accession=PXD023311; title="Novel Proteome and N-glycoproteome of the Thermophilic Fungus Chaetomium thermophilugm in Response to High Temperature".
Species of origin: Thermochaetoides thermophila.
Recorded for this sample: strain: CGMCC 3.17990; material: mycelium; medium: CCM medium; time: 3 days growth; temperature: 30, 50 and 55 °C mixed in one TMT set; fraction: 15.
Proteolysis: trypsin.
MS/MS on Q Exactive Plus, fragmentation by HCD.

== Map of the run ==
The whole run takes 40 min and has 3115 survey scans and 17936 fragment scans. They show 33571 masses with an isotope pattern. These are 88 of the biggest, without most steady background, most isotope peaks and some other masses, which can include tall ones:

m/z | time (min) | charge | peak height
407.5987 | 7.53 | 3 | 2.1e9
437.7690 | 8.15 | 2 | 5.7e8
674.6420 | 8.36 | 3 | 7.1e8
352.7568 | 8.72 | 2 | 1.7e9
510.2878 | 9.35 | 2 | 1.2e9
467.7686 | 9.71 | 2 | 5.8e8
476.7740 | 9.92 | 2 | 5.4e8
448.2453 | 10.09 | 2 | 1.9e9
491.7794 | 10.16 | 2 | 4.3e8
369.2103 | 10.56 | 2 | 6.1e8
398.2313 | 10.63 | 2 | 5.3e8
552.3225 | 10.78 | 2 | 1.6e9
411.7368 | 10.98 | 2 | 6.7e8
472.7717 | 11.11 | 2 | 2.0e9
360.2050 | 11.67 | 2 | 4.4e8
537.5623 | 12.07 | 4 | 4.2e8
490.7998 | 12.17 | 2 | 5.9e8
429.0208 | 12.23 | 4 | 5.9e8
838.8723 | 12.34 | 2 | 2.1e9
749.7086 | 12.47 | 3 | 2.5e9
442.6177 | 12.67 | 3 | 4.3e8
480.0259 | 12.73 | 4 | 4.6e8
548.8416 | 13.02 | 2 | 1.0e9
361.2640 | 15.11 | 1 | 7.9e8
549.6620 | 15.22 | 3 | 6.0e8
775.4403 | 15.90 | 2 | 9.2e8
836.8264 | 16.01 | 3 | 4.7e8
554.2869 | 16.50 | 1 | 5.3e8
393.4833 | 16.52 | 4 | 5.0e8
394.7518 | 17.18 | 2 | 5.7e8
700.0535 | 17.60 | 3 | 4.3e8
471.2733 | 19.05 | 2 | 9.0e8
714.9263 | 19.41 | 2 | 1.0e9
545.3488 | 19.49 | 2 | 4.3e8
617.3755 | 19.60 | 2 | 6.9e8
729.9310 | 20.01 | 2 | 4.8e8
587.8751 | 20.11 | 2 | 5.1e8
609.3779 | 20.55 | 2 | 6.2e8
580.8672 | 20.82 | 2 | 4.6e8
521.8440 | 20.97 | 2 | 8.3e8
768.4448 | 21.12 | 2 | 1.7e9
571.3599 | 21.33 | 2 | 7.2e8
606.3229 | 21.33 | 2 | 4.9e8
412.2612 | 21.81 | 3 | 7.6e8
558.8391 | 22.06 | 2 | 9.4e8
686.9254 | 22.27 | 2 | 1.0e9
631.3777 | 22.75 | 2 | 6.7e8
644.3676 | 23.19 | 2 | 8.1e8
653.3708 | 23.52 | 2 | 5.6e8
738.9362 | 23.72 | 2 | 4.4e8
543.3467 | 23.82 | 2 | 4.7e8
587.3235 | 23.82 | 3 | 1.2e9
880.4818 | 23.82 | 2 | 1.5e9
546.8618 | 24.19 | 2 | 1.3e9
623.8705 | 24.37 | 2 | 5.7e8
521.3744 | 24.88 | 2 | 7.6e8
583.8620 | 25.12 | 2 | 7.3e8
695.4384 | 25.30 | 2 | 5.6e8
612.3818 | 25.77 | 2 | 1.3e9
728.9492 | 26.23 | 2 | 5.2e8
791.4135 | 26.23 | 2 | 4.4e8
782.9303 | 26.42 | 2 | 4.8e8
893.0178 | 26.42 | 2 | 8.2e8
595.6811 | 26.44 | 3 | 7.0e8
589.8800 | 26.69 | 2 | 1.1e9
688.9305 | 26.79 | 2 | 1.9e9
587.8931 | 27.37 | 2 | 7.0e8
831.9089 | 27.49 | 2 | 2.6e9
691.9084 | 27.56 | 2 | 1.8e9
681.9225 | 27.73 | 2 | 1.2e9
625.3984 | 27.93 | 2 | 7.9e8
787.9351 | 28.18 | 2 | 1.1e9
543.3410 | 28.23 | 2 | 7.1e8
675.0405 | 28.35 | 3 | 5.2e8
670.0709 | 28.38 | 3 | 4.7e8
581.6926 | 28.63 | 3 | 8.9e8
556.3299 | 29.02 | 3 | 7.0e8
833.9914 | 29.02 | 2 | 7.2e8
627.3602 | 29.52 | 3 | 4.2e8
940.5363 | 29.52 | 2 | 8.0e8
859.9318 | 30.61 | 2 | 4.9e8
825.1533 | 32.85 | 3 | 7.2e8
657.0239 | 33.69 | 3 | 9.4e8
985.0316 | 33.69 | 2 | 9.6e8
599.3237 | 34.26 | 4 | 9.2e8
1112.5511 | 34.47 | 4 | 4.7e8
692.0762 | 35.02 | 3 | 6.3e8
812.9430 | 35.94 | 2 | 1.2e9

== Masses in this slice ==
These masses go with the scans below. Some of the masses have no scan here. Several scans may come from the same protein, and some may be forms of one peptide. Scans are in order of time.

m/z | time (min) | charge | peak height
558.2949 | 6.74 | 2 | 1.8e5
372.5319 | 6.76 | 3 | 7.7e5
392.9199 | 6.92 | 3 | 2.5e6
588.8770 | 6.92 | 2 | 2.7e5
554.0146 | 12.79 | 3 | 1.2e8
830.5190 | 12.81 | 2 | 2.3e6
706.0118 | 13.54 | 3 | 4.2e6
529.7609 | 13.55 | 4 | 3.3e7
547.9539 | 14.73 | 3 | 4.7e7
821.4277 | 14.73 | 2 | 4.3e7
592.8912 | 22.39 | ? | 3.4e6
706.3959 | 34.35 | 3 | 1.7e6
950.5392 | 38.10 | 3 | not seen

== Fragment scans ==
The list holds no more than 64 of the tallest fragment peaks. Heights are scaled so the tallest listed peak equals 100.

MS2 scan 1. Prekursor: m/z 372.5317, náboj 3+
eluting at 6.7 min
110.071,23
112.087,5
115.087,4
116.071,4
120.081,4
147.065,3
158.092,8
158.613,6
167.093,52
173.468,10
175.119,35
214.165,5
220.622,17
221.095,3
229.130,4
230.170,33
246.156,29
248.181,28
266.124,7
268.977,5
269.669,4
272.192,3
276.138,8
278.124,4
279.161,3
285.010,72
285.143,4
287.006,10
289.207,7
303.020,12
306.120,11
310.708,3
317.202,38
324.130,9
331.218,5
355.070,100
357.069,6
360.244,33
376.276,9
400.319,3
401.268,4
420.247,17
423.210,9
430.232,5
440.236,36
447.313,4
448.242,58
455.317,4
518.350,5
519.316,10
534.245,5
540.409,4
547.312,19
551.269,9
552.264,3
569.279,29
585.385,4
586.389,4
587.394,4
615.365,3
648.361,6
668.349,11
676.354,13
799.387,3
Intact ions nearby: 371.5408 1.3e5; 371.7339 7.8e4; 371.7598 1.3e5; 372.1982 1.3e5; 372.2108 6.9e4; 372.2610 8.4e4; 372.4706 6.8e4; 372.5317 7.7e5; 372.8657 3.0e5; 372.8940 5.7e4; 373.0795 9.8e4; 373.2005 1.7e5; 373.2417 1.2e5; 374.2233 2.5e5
Ion assignments: 110.071: imm(H) | 112.087: imm(R-NH3) | 158.092: y1-NH3 | 175.119: y1 | 220.622: y3^2 | 229.130: y2-NH3 | 230.170: tag ion | 246.156: y2 | 266.124: internal H(cam)A | 276.138: y4-H2O^2 | 285.143: y4^2 | 289.207: a1 | 306.120: internal EH(cam)-H2O | 317.202: b1 | 324.130: internal EH(cam) | 420.247: a2 | 423.210: y3-NH3 | 430.232: b2-H2O | 440.236: y3 | 448.242: b2 | 519.316: a3 | 547.312: b3 | 551.269: y4-H2O | 569.279: y4 | 648.361: a4 | 668.349: y5 | 676.354: b4 | 799.387: y6
Proposed peptides:
1. (tmt)-SMVEH(cam)AR, 90%

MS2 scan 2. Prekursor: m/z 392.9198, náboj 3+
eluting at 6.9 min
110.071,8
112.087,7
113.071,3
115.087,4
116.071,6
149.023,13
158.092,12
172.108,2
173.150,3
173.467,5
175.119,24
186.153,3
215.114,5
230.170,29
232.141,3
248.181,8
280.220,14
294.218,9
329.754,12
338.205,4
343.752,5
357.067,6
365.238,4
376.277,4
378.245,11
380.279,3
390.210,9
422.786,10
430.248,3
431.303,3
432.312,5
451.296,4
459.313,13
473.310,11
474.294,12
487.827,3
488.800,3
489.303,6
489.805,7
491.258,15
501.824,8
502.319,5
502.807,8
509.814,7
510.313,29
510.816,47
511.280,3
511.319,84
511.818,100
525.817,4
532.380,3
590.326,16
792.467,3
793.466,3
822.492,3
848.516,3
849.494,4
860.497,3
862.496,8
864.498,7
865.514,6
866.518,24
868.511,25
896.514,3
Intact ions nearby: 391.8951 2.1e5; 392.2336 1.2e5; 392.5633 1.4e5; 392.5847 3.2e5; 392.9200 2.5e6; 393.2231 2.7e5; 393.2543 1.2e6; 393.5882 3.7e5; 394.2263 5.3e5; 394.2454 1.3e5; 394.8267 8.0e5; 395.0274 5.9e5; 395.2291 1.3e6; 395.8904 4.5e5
Ion assignments: 112.087: imm(R-NH3) | 158.092: y1-NH3 | 175.119: y1 | 215.114: y2-NH3 | 230.170: tag ion | 232.141: y2 | 294.218: b1^2 | 343.752: b2^2 | 390.210: y4 | 422.786: b4^2 | 473.310: b5^2 | 491.258: y5 | 501.824: b6^2 | 590.326: y6
Proposed peptides:
1. (tmt)-K(tmt)VTGTGR, 99%

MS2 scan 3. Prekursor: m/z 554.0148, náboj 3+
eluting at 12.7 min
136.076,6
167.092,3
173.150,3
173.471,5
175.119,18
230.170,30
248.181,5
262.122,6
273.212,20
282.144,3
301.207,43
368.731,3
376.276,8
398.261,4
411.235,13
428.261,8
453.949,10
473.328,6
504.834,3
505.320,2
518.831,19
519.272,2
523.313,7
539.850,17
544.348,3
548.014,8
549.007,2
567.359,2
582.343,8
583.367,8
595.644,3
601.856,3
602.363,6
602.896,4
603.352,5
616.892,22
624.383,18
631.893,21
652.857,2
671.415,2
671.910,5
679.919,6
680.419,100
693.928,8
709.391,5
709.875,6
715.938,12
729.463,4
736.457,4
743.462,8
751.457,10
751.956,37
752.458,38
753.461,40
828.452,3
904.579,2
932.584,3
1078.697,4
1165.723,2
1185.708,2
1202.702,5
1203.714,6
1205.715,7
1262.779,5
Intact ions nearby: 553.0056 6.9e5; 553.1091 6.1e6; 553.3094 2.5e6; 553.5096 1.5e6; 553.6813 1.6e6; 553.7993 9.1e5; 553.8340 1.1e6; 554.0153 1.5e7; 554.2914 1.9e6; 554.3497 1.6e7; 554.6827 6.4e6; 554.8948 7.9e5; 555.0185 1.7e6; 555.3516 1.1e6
Ion assignments: 175.119: y1 | 230.170: tag ion | 273.212: a1 | 282.144: internal PPS | 301.207: b1 | 398.261: b2 | 411.235: y4-NH3 | 428.261: y4 | 453.949: y11^3 | 518.831: b6^2 | 539.850: y8^2 | 548.014: precursor-H2O^3 | 567.359: b7^2 | 582.343: b4 | 583.367: y9^2 | 616.892: b8^2 | 624.383: y6 | 631.893: y10^2 | 671.415: y11-H2O^2 | 671.910: y11-NH3^2 | 680.419: y11^2 | 693.928: b10^2 | 736.457: internal PPSPK(tmt) | 743.462: b11^2 | 1078.697: y8 | 1165.723: y9 | 1262.779: y10
Proposed peptides:
1. (tmt)-APPSPK(tmt)PVPGVR, 99%

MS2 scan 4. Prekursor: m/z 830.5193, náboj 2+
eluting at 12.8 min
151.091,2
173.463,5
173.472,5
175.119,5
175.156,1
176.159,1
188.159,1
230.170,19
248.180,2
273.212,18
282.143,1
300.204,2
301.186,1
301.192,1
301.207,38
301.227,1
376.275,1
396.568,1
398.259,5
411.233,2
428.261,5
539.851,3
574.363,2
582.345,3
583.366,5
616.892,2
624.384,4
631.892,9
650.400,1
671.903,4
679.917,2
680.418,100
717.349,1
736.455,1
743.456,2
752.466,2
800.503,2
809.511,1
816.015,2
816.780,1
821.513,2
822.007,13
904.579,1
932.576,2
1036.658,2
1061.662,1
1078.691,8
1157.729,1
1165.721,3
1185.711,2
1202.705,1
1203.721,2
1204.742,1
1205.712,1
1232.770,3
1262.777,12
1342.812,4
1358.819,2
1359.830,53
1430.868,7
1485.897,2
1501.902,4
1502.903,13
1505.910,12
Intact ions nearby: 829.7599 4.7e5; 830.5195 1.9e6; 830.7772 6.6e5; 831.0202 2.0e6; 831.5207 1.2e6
Same neutral mass as scan 3, at another charge and at about the same time. Recurring here: scan 3's y6, y8, y8^2, y9, y9^2, y10, y10^2 and y11^2.
Ion assignments: 175.119: y1 | 230.170: tag ion | 273.212: a1 | 282.143: internal PPS | 301.207: b1 | 398.259: b2 | 411.233: y4-NH3 | 428.261: y4 | 539.851: y8^2 | 574.363: y9-H2O^2 | 582.345: b4 | 583.366: y9^2 | 616.892: b8^2 | 624.384: y6 | 631.892: y10^2 | 671.903: y11-NH3^2 | 680.418: y11^2 | 736.455: internal PPSPK(tmt) | 743.456: b11^2 | 821.513: precursor-H2O^2 | 822.007: precursor-NH3^2 | 1036.658: b6 | 1061.662: y8-NH3 | 1078.691: y8 | 1165.721: y9 | 1232.770: b8 | 1262.777: y10 | 1342.812: y11-NH3 | 1359.830: y11
Proposed peptides:
1. (tmt)-APPSPK(tmt)PVPGVR, 99%

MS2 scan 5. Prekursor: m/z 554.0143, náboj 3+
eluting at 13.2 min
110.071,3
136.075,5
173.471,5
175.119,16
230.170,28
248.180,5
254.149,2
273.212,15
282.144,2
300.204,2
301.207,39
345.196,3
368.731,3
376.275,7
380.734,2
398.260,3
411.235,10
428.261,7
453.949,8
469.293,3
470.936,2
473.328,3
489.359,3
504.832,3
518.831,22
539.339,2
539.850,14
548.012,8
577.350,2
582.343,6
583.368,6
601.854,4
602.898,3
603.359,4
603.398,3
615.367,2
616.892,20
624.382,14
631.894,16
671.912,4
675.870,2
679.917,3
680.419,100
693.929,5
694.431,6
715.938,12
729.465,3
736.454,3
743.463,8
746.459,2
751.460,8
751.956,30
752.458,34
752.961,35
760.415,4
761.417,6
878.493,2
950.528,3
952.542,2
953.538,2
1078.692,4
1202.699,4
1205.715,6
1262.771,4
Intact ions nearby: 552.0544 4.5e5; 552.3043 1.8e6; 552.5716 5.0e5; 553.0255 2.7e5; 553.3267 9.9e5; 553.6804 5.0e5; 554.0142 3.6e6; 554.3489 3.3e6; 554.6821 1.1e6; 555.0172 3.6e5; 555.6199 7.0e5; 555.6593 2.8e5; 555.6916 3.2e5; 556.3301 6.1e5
The same precursor as scan 3. Recurring here: that scan's y6, y8, y8^2, y9^2, y10, y10^2, y11^2 and y11^3.
Ion assignments: 175.119: y1 | 230.170: tag ion | 254.149: internal VPG | 273.212: a1 | 282.144: internal PPS | 301.207: b1 | 398.260: b2 | 411.235: y4-NH3 | 428.261: y4 | 453.949: y11^3 | 518.831: b6^2 | 539.850: y8^2 | 548.012: precursor-H2O^3 | 582.343: b4 | 583.368: y9^2 | 616.892: b8^2 | 624.382: y6 | 631.894: y10^2 | 671.912: y11-NH3^2 | 680.419: y11^2 | 693.929: b10^2 | 694.431: b10^2 M+1 | 736.454: internal PPSPK(tmt) | 743.463: b11^2 | 1078.692: y8 | 1262.771: y10
Proposed peptides:
1. (tmt)-APPSPK(tmt)PVPGVR, 99%

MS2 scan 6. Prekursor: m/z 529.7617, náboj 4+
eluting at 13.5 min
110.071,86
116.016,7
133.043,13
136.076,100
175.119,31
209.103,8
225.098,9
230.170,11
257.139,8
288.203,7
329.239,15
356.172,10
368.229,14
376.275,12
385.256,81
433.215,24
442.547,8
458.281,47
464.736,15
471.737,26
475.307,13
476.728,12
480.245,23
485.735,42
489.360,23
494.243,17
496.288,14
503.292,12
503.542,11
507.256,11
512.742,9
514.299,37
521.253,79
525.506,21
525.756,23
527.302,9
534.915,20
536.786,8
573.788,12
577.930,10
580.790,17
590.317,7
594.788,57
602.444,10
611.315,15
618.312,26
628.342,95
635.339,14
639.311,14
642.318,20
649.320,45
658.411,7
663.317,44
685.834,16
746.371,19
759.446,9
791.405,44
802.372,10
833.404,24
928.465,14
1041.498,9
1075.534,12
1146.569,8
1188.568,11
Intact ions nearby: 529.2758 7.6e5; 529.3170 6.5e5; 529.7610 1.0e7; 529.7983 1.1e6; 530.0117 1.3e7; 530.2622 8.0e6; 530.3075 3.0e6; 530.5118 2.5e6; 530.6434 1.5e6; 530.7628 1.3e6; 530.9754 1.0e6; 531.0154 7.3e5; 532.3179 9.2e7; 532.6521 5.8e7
Ion assignments: 110.071: imm(H) | 133.043: imm(C(cam)) | 136.076: imm(Y) | 175.119: y1 | 209.103: internal HA | 225.098: internal SH | 230.170: tag ion | 288.203: y2 | 329.239: b1 | 356.172: internal HAF | 368.229: y3-NH3 | 385.256: y3 | 442.547: b9^3 | 458.281: b2 | 464.736: y7^2 | 476.728: b6-H2O^2 | 485.735: b6^2 | 496.288: y4-H2O | 512.742: b7-NH3^2 | 514.299: y4 | 521.253: b7^2 | 525.506: precursor-NH3^4 | 525.756: precursor-NH3^4 M+1 | 534.915: b11^3 | 573.788: y9^2 | 577.930: b12^3 | 590.317: a3 | 594.788: b8^2 | 611.315: y5-NH3 | 618.312: b3 | 628.342: y5 | 642.318: y10^2 | 663.317: b9^2 | 685.834: y11^2 | 746.371: b4 | 791.405: y6 | 833.404: b5 | 928.465: y7 | 1041.498: b7 | 1075.534: y8 | 1146.569: y9 | 1188.568: b8
Proposed peptides:
1. (tmt)-VEC(cam)QSHAFHYNEPLR, 99%

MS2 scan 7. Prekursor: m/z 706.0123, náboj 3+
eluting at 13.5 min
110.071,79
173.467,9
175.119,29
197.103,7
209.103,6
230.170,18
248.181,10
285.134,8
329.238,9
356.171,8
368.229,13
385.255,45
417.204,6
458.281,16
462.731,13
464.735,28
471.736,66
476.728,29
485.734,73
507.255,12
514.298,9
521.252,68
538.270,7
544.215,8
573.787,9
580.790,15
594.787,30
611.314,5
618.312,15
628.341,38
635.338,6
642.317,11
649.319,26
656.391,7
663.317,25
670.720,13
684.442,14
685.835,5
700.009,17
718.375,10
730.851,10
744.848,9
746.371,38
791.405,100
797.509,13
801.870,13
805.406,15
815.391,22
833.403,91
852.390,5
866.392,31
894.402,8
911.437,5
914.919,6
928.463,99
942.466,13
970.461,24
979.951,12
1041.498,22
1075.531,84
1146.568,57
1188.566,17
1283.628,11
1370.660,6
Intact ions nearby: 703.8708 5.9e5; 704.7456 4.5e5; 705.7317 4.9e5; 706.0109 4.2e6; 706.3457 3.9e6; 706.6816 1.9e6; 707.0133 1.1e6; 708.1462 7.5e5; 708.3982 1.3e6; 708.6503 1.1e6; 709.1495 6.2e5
The same neutral mass as scan 6, in a different charge state and at about the same time. The peaks in common include scan 6's y6, y7, y7^2, y8, y9, y9^2, y10^2 and y11^2.
Ion assignments: 110.071: imm(H) | 175.119: y1 | 209.103: internal HA | 230.170: tag ion | 285.134: internal FH | 329.238: b1 | 356.171: internal HAF | 368.229: y3-NH3 | 385.255: y3 | 458.281: b2 | 464.735: y7^2 | 476.728: b6-H2O^2 | 485.734: b6^2 | 514.298: y4 | 521.252: b7^2 | 538.270: y8^2 | 544.215: internal HYNE | 573.787: y9^2 | 594.787: b8^2 | 611.314: y5-NH3 | 618.312: b3 | 628.341: y5 | 642.317: y10^2 | 663.317: b9^2 | 685.835: y11^2 | 700.009: precursor-H2O^3 | 718.375: a4 | 744.848: b10^2 | 746.371: b4 | 791.405: y6 | 801.870: b11^2 | 805.406: a5 | 815.391: b5-H2O | 833.403: b5 | 866.392: b12^2 | 894.402: y14^2 | 911.437: y7-NH3 | 914.919: b13^2 | 928.463: y7 | 942.466: a6 | 970.461: b6 | 1041.498: b7 | 1075.531: y8 | 1146.568: y9 | 1188.566: b8 | 1283.628: y10 | 1370.660: y11
Proposed peptides:
1. (tmt)-VEC(cam)QSHAFHYNEPLR, 99%

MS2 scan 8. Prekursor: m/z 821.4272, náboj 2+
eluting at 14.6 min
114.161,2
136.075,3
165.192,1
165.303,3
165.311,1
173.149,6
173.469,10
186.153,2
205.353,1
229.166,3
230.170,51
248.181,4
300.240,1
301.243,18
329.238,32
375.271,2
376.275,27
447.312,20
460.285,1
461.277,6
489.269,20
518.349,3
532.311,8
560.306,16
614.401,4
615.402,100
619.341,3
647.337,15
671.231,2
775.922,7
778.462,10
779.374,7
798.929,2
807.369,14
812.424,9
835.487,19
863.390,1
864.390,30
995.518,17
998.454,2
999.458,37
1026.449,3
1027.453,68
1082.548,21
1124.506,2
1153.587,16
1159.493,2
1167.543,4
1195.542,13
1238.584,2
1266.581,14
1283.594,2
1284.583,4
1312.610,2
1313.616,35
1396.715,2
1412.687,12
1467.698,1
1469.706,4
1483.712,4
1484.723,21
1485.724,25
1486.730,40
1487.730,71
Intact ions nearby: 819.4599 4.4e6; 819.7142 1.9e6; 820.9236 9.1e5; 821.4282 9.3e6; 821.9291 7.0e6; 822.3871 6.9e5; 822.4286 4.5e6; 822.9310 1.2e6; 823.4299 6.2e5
Ion assignments: 136.075: imm(Y) | 230.170: tag ion | 301.243: a1 | 329.238: b1 | 376.275: y1 | 447.312: y2 | 461.277: a2 | 489.269: b2 | 518.349: y3 | 532.311: a3 | 560.306: b3 | 615.402: y4 | 619.341: a4 | 647.337: b4 | 778.462: y5 | 779.374: a5 | 807.369: b5 | 812.424: precursor-H2O^2 | 835.487: y6 | 864.390: b6 | 995.518: y7 | 999.458: a7 | 1027.453: b7 | 1082.548: y8 | 1124.506: b8 | 1153.587: y9 | 1167.543: a9 | 1195.542: b9 | 1238.584: a10 | 1266.581: b10 | 1313.616: y10
Proposed peptides:
1. (tmt)-VC(cam)ASC(cam)GYPAAK(tmt), 99%

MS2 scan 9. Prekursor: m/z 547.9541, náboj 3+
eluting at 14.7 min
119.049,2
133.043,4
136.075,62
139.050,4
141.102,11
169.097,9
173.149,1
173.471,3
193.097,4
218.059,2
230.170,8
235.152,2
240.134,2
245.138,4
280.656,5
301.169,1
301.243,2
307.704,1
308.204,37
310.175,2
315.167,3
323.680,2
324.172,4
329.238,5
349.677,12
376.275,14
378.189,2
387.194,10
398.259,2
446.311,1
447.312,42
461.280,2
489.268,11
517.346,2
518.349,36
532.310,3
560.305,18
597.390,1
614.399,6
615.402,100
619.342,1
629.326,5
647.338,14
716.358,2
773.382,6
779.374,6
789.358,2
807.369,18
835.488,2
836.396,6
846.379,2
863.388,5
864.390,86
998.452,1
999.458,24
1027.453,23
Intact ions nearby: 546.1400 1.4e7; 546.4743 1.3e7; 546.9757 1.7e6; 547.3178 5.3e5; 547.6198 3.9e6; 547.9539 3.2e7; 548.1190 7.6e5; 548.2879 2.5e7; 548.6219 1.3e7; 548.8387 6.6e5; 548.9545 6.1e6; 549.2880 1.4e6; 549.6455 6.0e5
The same neutral mass as scan 8, at another charge and at about the same time. Recurring here: that scan's b5, b6, b7, y1, y2, y3, y4 and y6.
Ion assignments: 133.043: imm(C(cam)) | 136.075: imm(Y) | 141.102: internal PA-CO | 169.097: internal PA | 218.059: internal C(cam)G | 230.170: tag ion | 240.134: internal PAA | 301.243: a1 | 308.204: y4^2 | 329.238: b1 | 376.275: y1 | 447.312: y2 | 489.268: b2 | 518.349: y3 | 532.310: a3 | 560.305: b3 | 597.390: y4-H2O | 615.402: y4 | 619.342: a4 | 629.326: b4-H2O | 647.338: b4 | 779.374: a5 | 789.358: b5-H2O | 807.369: b5 | 835.488: y6 | 836.396: a6 | 846.379: b6-H2O | 864.390: b6 | 999.458: a7 | 1027.453: b7
Proposed peptides:
1. (tmt)-VC(cam)ASC(cam)GYPAAK(tmt), 99%

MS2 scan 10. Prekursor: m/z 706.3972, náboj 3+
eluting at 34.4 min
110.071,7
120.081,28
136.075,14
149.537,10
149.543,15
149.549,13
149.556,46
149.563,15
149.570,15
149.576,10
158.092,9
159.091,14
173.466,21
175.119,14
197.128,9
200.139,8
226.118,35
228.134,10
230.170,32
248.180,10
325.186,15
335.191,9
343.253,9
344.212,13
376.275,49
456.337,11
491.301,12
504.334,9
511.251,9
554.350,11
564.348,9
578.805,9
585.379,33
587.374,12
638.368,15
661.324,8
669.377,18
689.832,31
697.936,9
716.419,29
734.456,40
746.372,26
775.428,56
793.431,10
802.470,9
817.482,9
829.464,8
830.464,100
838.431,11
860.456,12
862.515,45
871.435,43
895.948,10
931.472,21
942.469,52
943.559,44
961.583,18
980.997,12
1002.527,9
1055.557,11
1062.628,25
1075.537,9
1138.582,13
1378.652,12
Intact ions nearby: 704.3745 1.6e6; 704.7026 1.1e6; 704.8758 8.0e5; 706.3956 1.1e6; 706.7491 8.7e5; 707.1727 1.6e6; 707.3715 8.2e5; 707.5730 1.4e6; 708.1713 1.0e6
Ion assignments: 136.075: imm(Y) | 158.092: y1-NH3 | 175.119: y1 | 230.170: tag ion | 344.212: b1 | 554.350: b3 | 564.348: y4 | 669.377: b4 | 734.456: y6 | 862.515: y7 | 871.435: b6 | 942.469: b7 | 961.583: y8 | 1055.557: b8 | 1062.628: y9
Proposed peptides:
1. (tmt)-NPLDSDALTVQGLLYLR, 99%

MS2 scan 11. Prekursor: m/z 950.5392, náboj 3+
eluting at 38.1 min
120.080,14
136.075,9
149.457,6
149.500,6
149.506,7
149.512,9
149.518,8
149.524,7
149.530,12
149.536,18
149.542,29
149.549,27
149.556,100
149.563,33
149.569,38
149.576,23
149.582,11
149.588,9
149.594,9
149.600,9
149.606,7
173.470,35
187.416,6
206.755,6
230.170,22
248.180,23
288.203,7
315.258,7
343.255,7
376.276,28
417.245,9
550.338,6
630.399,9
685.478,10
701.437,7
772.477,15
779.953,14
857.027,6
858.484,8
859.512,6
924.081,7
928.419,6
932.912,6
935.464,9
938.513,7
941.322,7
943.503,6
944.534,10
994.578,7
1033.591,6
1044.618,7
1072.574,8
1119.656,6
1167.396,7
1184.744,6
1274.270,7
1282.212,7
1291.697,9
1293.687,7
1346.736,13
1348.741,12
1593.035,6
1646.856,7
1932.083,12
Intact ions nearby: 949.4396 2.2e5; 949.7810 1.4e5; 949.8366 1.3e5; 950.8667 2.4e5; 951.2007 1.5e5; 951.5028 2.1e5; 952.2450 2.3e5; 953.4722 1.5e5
Ion assignments: 120.080: imm(F) | 230.170: tag ion | 288.203: y2 | 315.258: a1 | 343.255: b1 | 417.245: y3 | 630.399: b4 | 701.437: b5 | 772.477: b6 | 779.953: y12^2 | 859.512: b7 | 944.534: precursor-H2O^3 | 1119.656: b9 | 1291.697: b11 | 1346.736: y10
Proposed peptides:
1. (tmt)-ISSLAASFIGDLVESAGLK(tmt)DELR, 90%

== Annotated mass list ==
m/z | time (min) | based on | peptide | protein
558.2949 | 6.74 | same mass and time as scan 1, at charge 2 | (tmt)-SMVEH(cam)AR | Proteasome alpha-type subunits domain-containing protein (G0S8E5)
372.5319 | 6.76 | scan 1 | (tmt)-SMVEH(cam)AR | Proteasome alpha-type subunits domain-containing protein (G0S8E5)
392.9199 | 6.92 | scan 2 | (tmt)-K(tmt)VTGTGR | Ribosomal protein L37 (G0S101)
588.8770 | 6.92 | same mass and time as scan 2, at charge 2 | (tmt)-K(tmt)VTGTGR | Ribosomal protein L37 (G0S101)
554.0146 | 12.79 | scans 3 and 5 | (tmt)-APPSPK(tmt)PVPGVR | Phosphoacetylglucosamine mutase (G0SDR9)
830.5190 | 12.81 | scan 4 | (tmt)-APPSPK(tmt)PVPGVR | Phosphoacetylglucosamine mutase (G0SDR9)
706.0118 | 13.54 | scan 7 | (tmt)-VEC(cam)QSHAFHYNEPLR | Proteasome alpha-type subunits domain-containing protein (G0S8E5)
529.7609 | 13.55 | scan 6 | (tmt)-VEC(cam)QSHAFHYNEPLR | Proteasome alpha-type subunits domain-containing protein (G0S8E5)
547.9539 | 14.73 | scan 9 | (tmt)-VC(cam)ASC(cam)GYPAAK(tmt) | Ribosomal protein L37 (G0S101)
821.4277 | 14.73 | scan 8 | (tmt)-VC(cam)ASC(cam)GYPAAK(tmt) | Ribosomal protein L37 (G0S101)
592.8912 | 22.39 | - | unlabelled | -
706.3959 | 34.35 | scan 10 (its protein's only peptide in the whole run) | (tmt)-NPLDSDALTVQGLLYLR | Uncharacterized protein (G0S611) (rests on one peptide)
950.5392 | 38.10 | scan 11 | (tmt)-ISSLAASFIGDLVESAGLK(tmt)DELR | Phosphoacetylglucosamine mutase (G0SDR9)

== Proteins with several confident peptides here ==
- Scans 1, 6 and 7: 2 peptides of Proteasome alpha-type subunits domain-containing protein (CTHT_0029600, G0S8E5, Chaetomium thermophilum). These scans cover residues 103-124 of its 261 residues.
- Scans 2, 8 and 9: 2 peptides of Ribosomal protein L37 (CTHT_0011850, G0S101, Chaetomium thermophilum). These scans cover residues 33-43 and 57-63 of its 95 residues.
- Scans 3, 4, 5 and 11: 2 peptides of Phosphoacetylglucosamine mutase (CTHT_0052760, G0SDR9, Chaetomium thermophilum). These scans cover residues 271-282 and 312-334 of its 618 residues.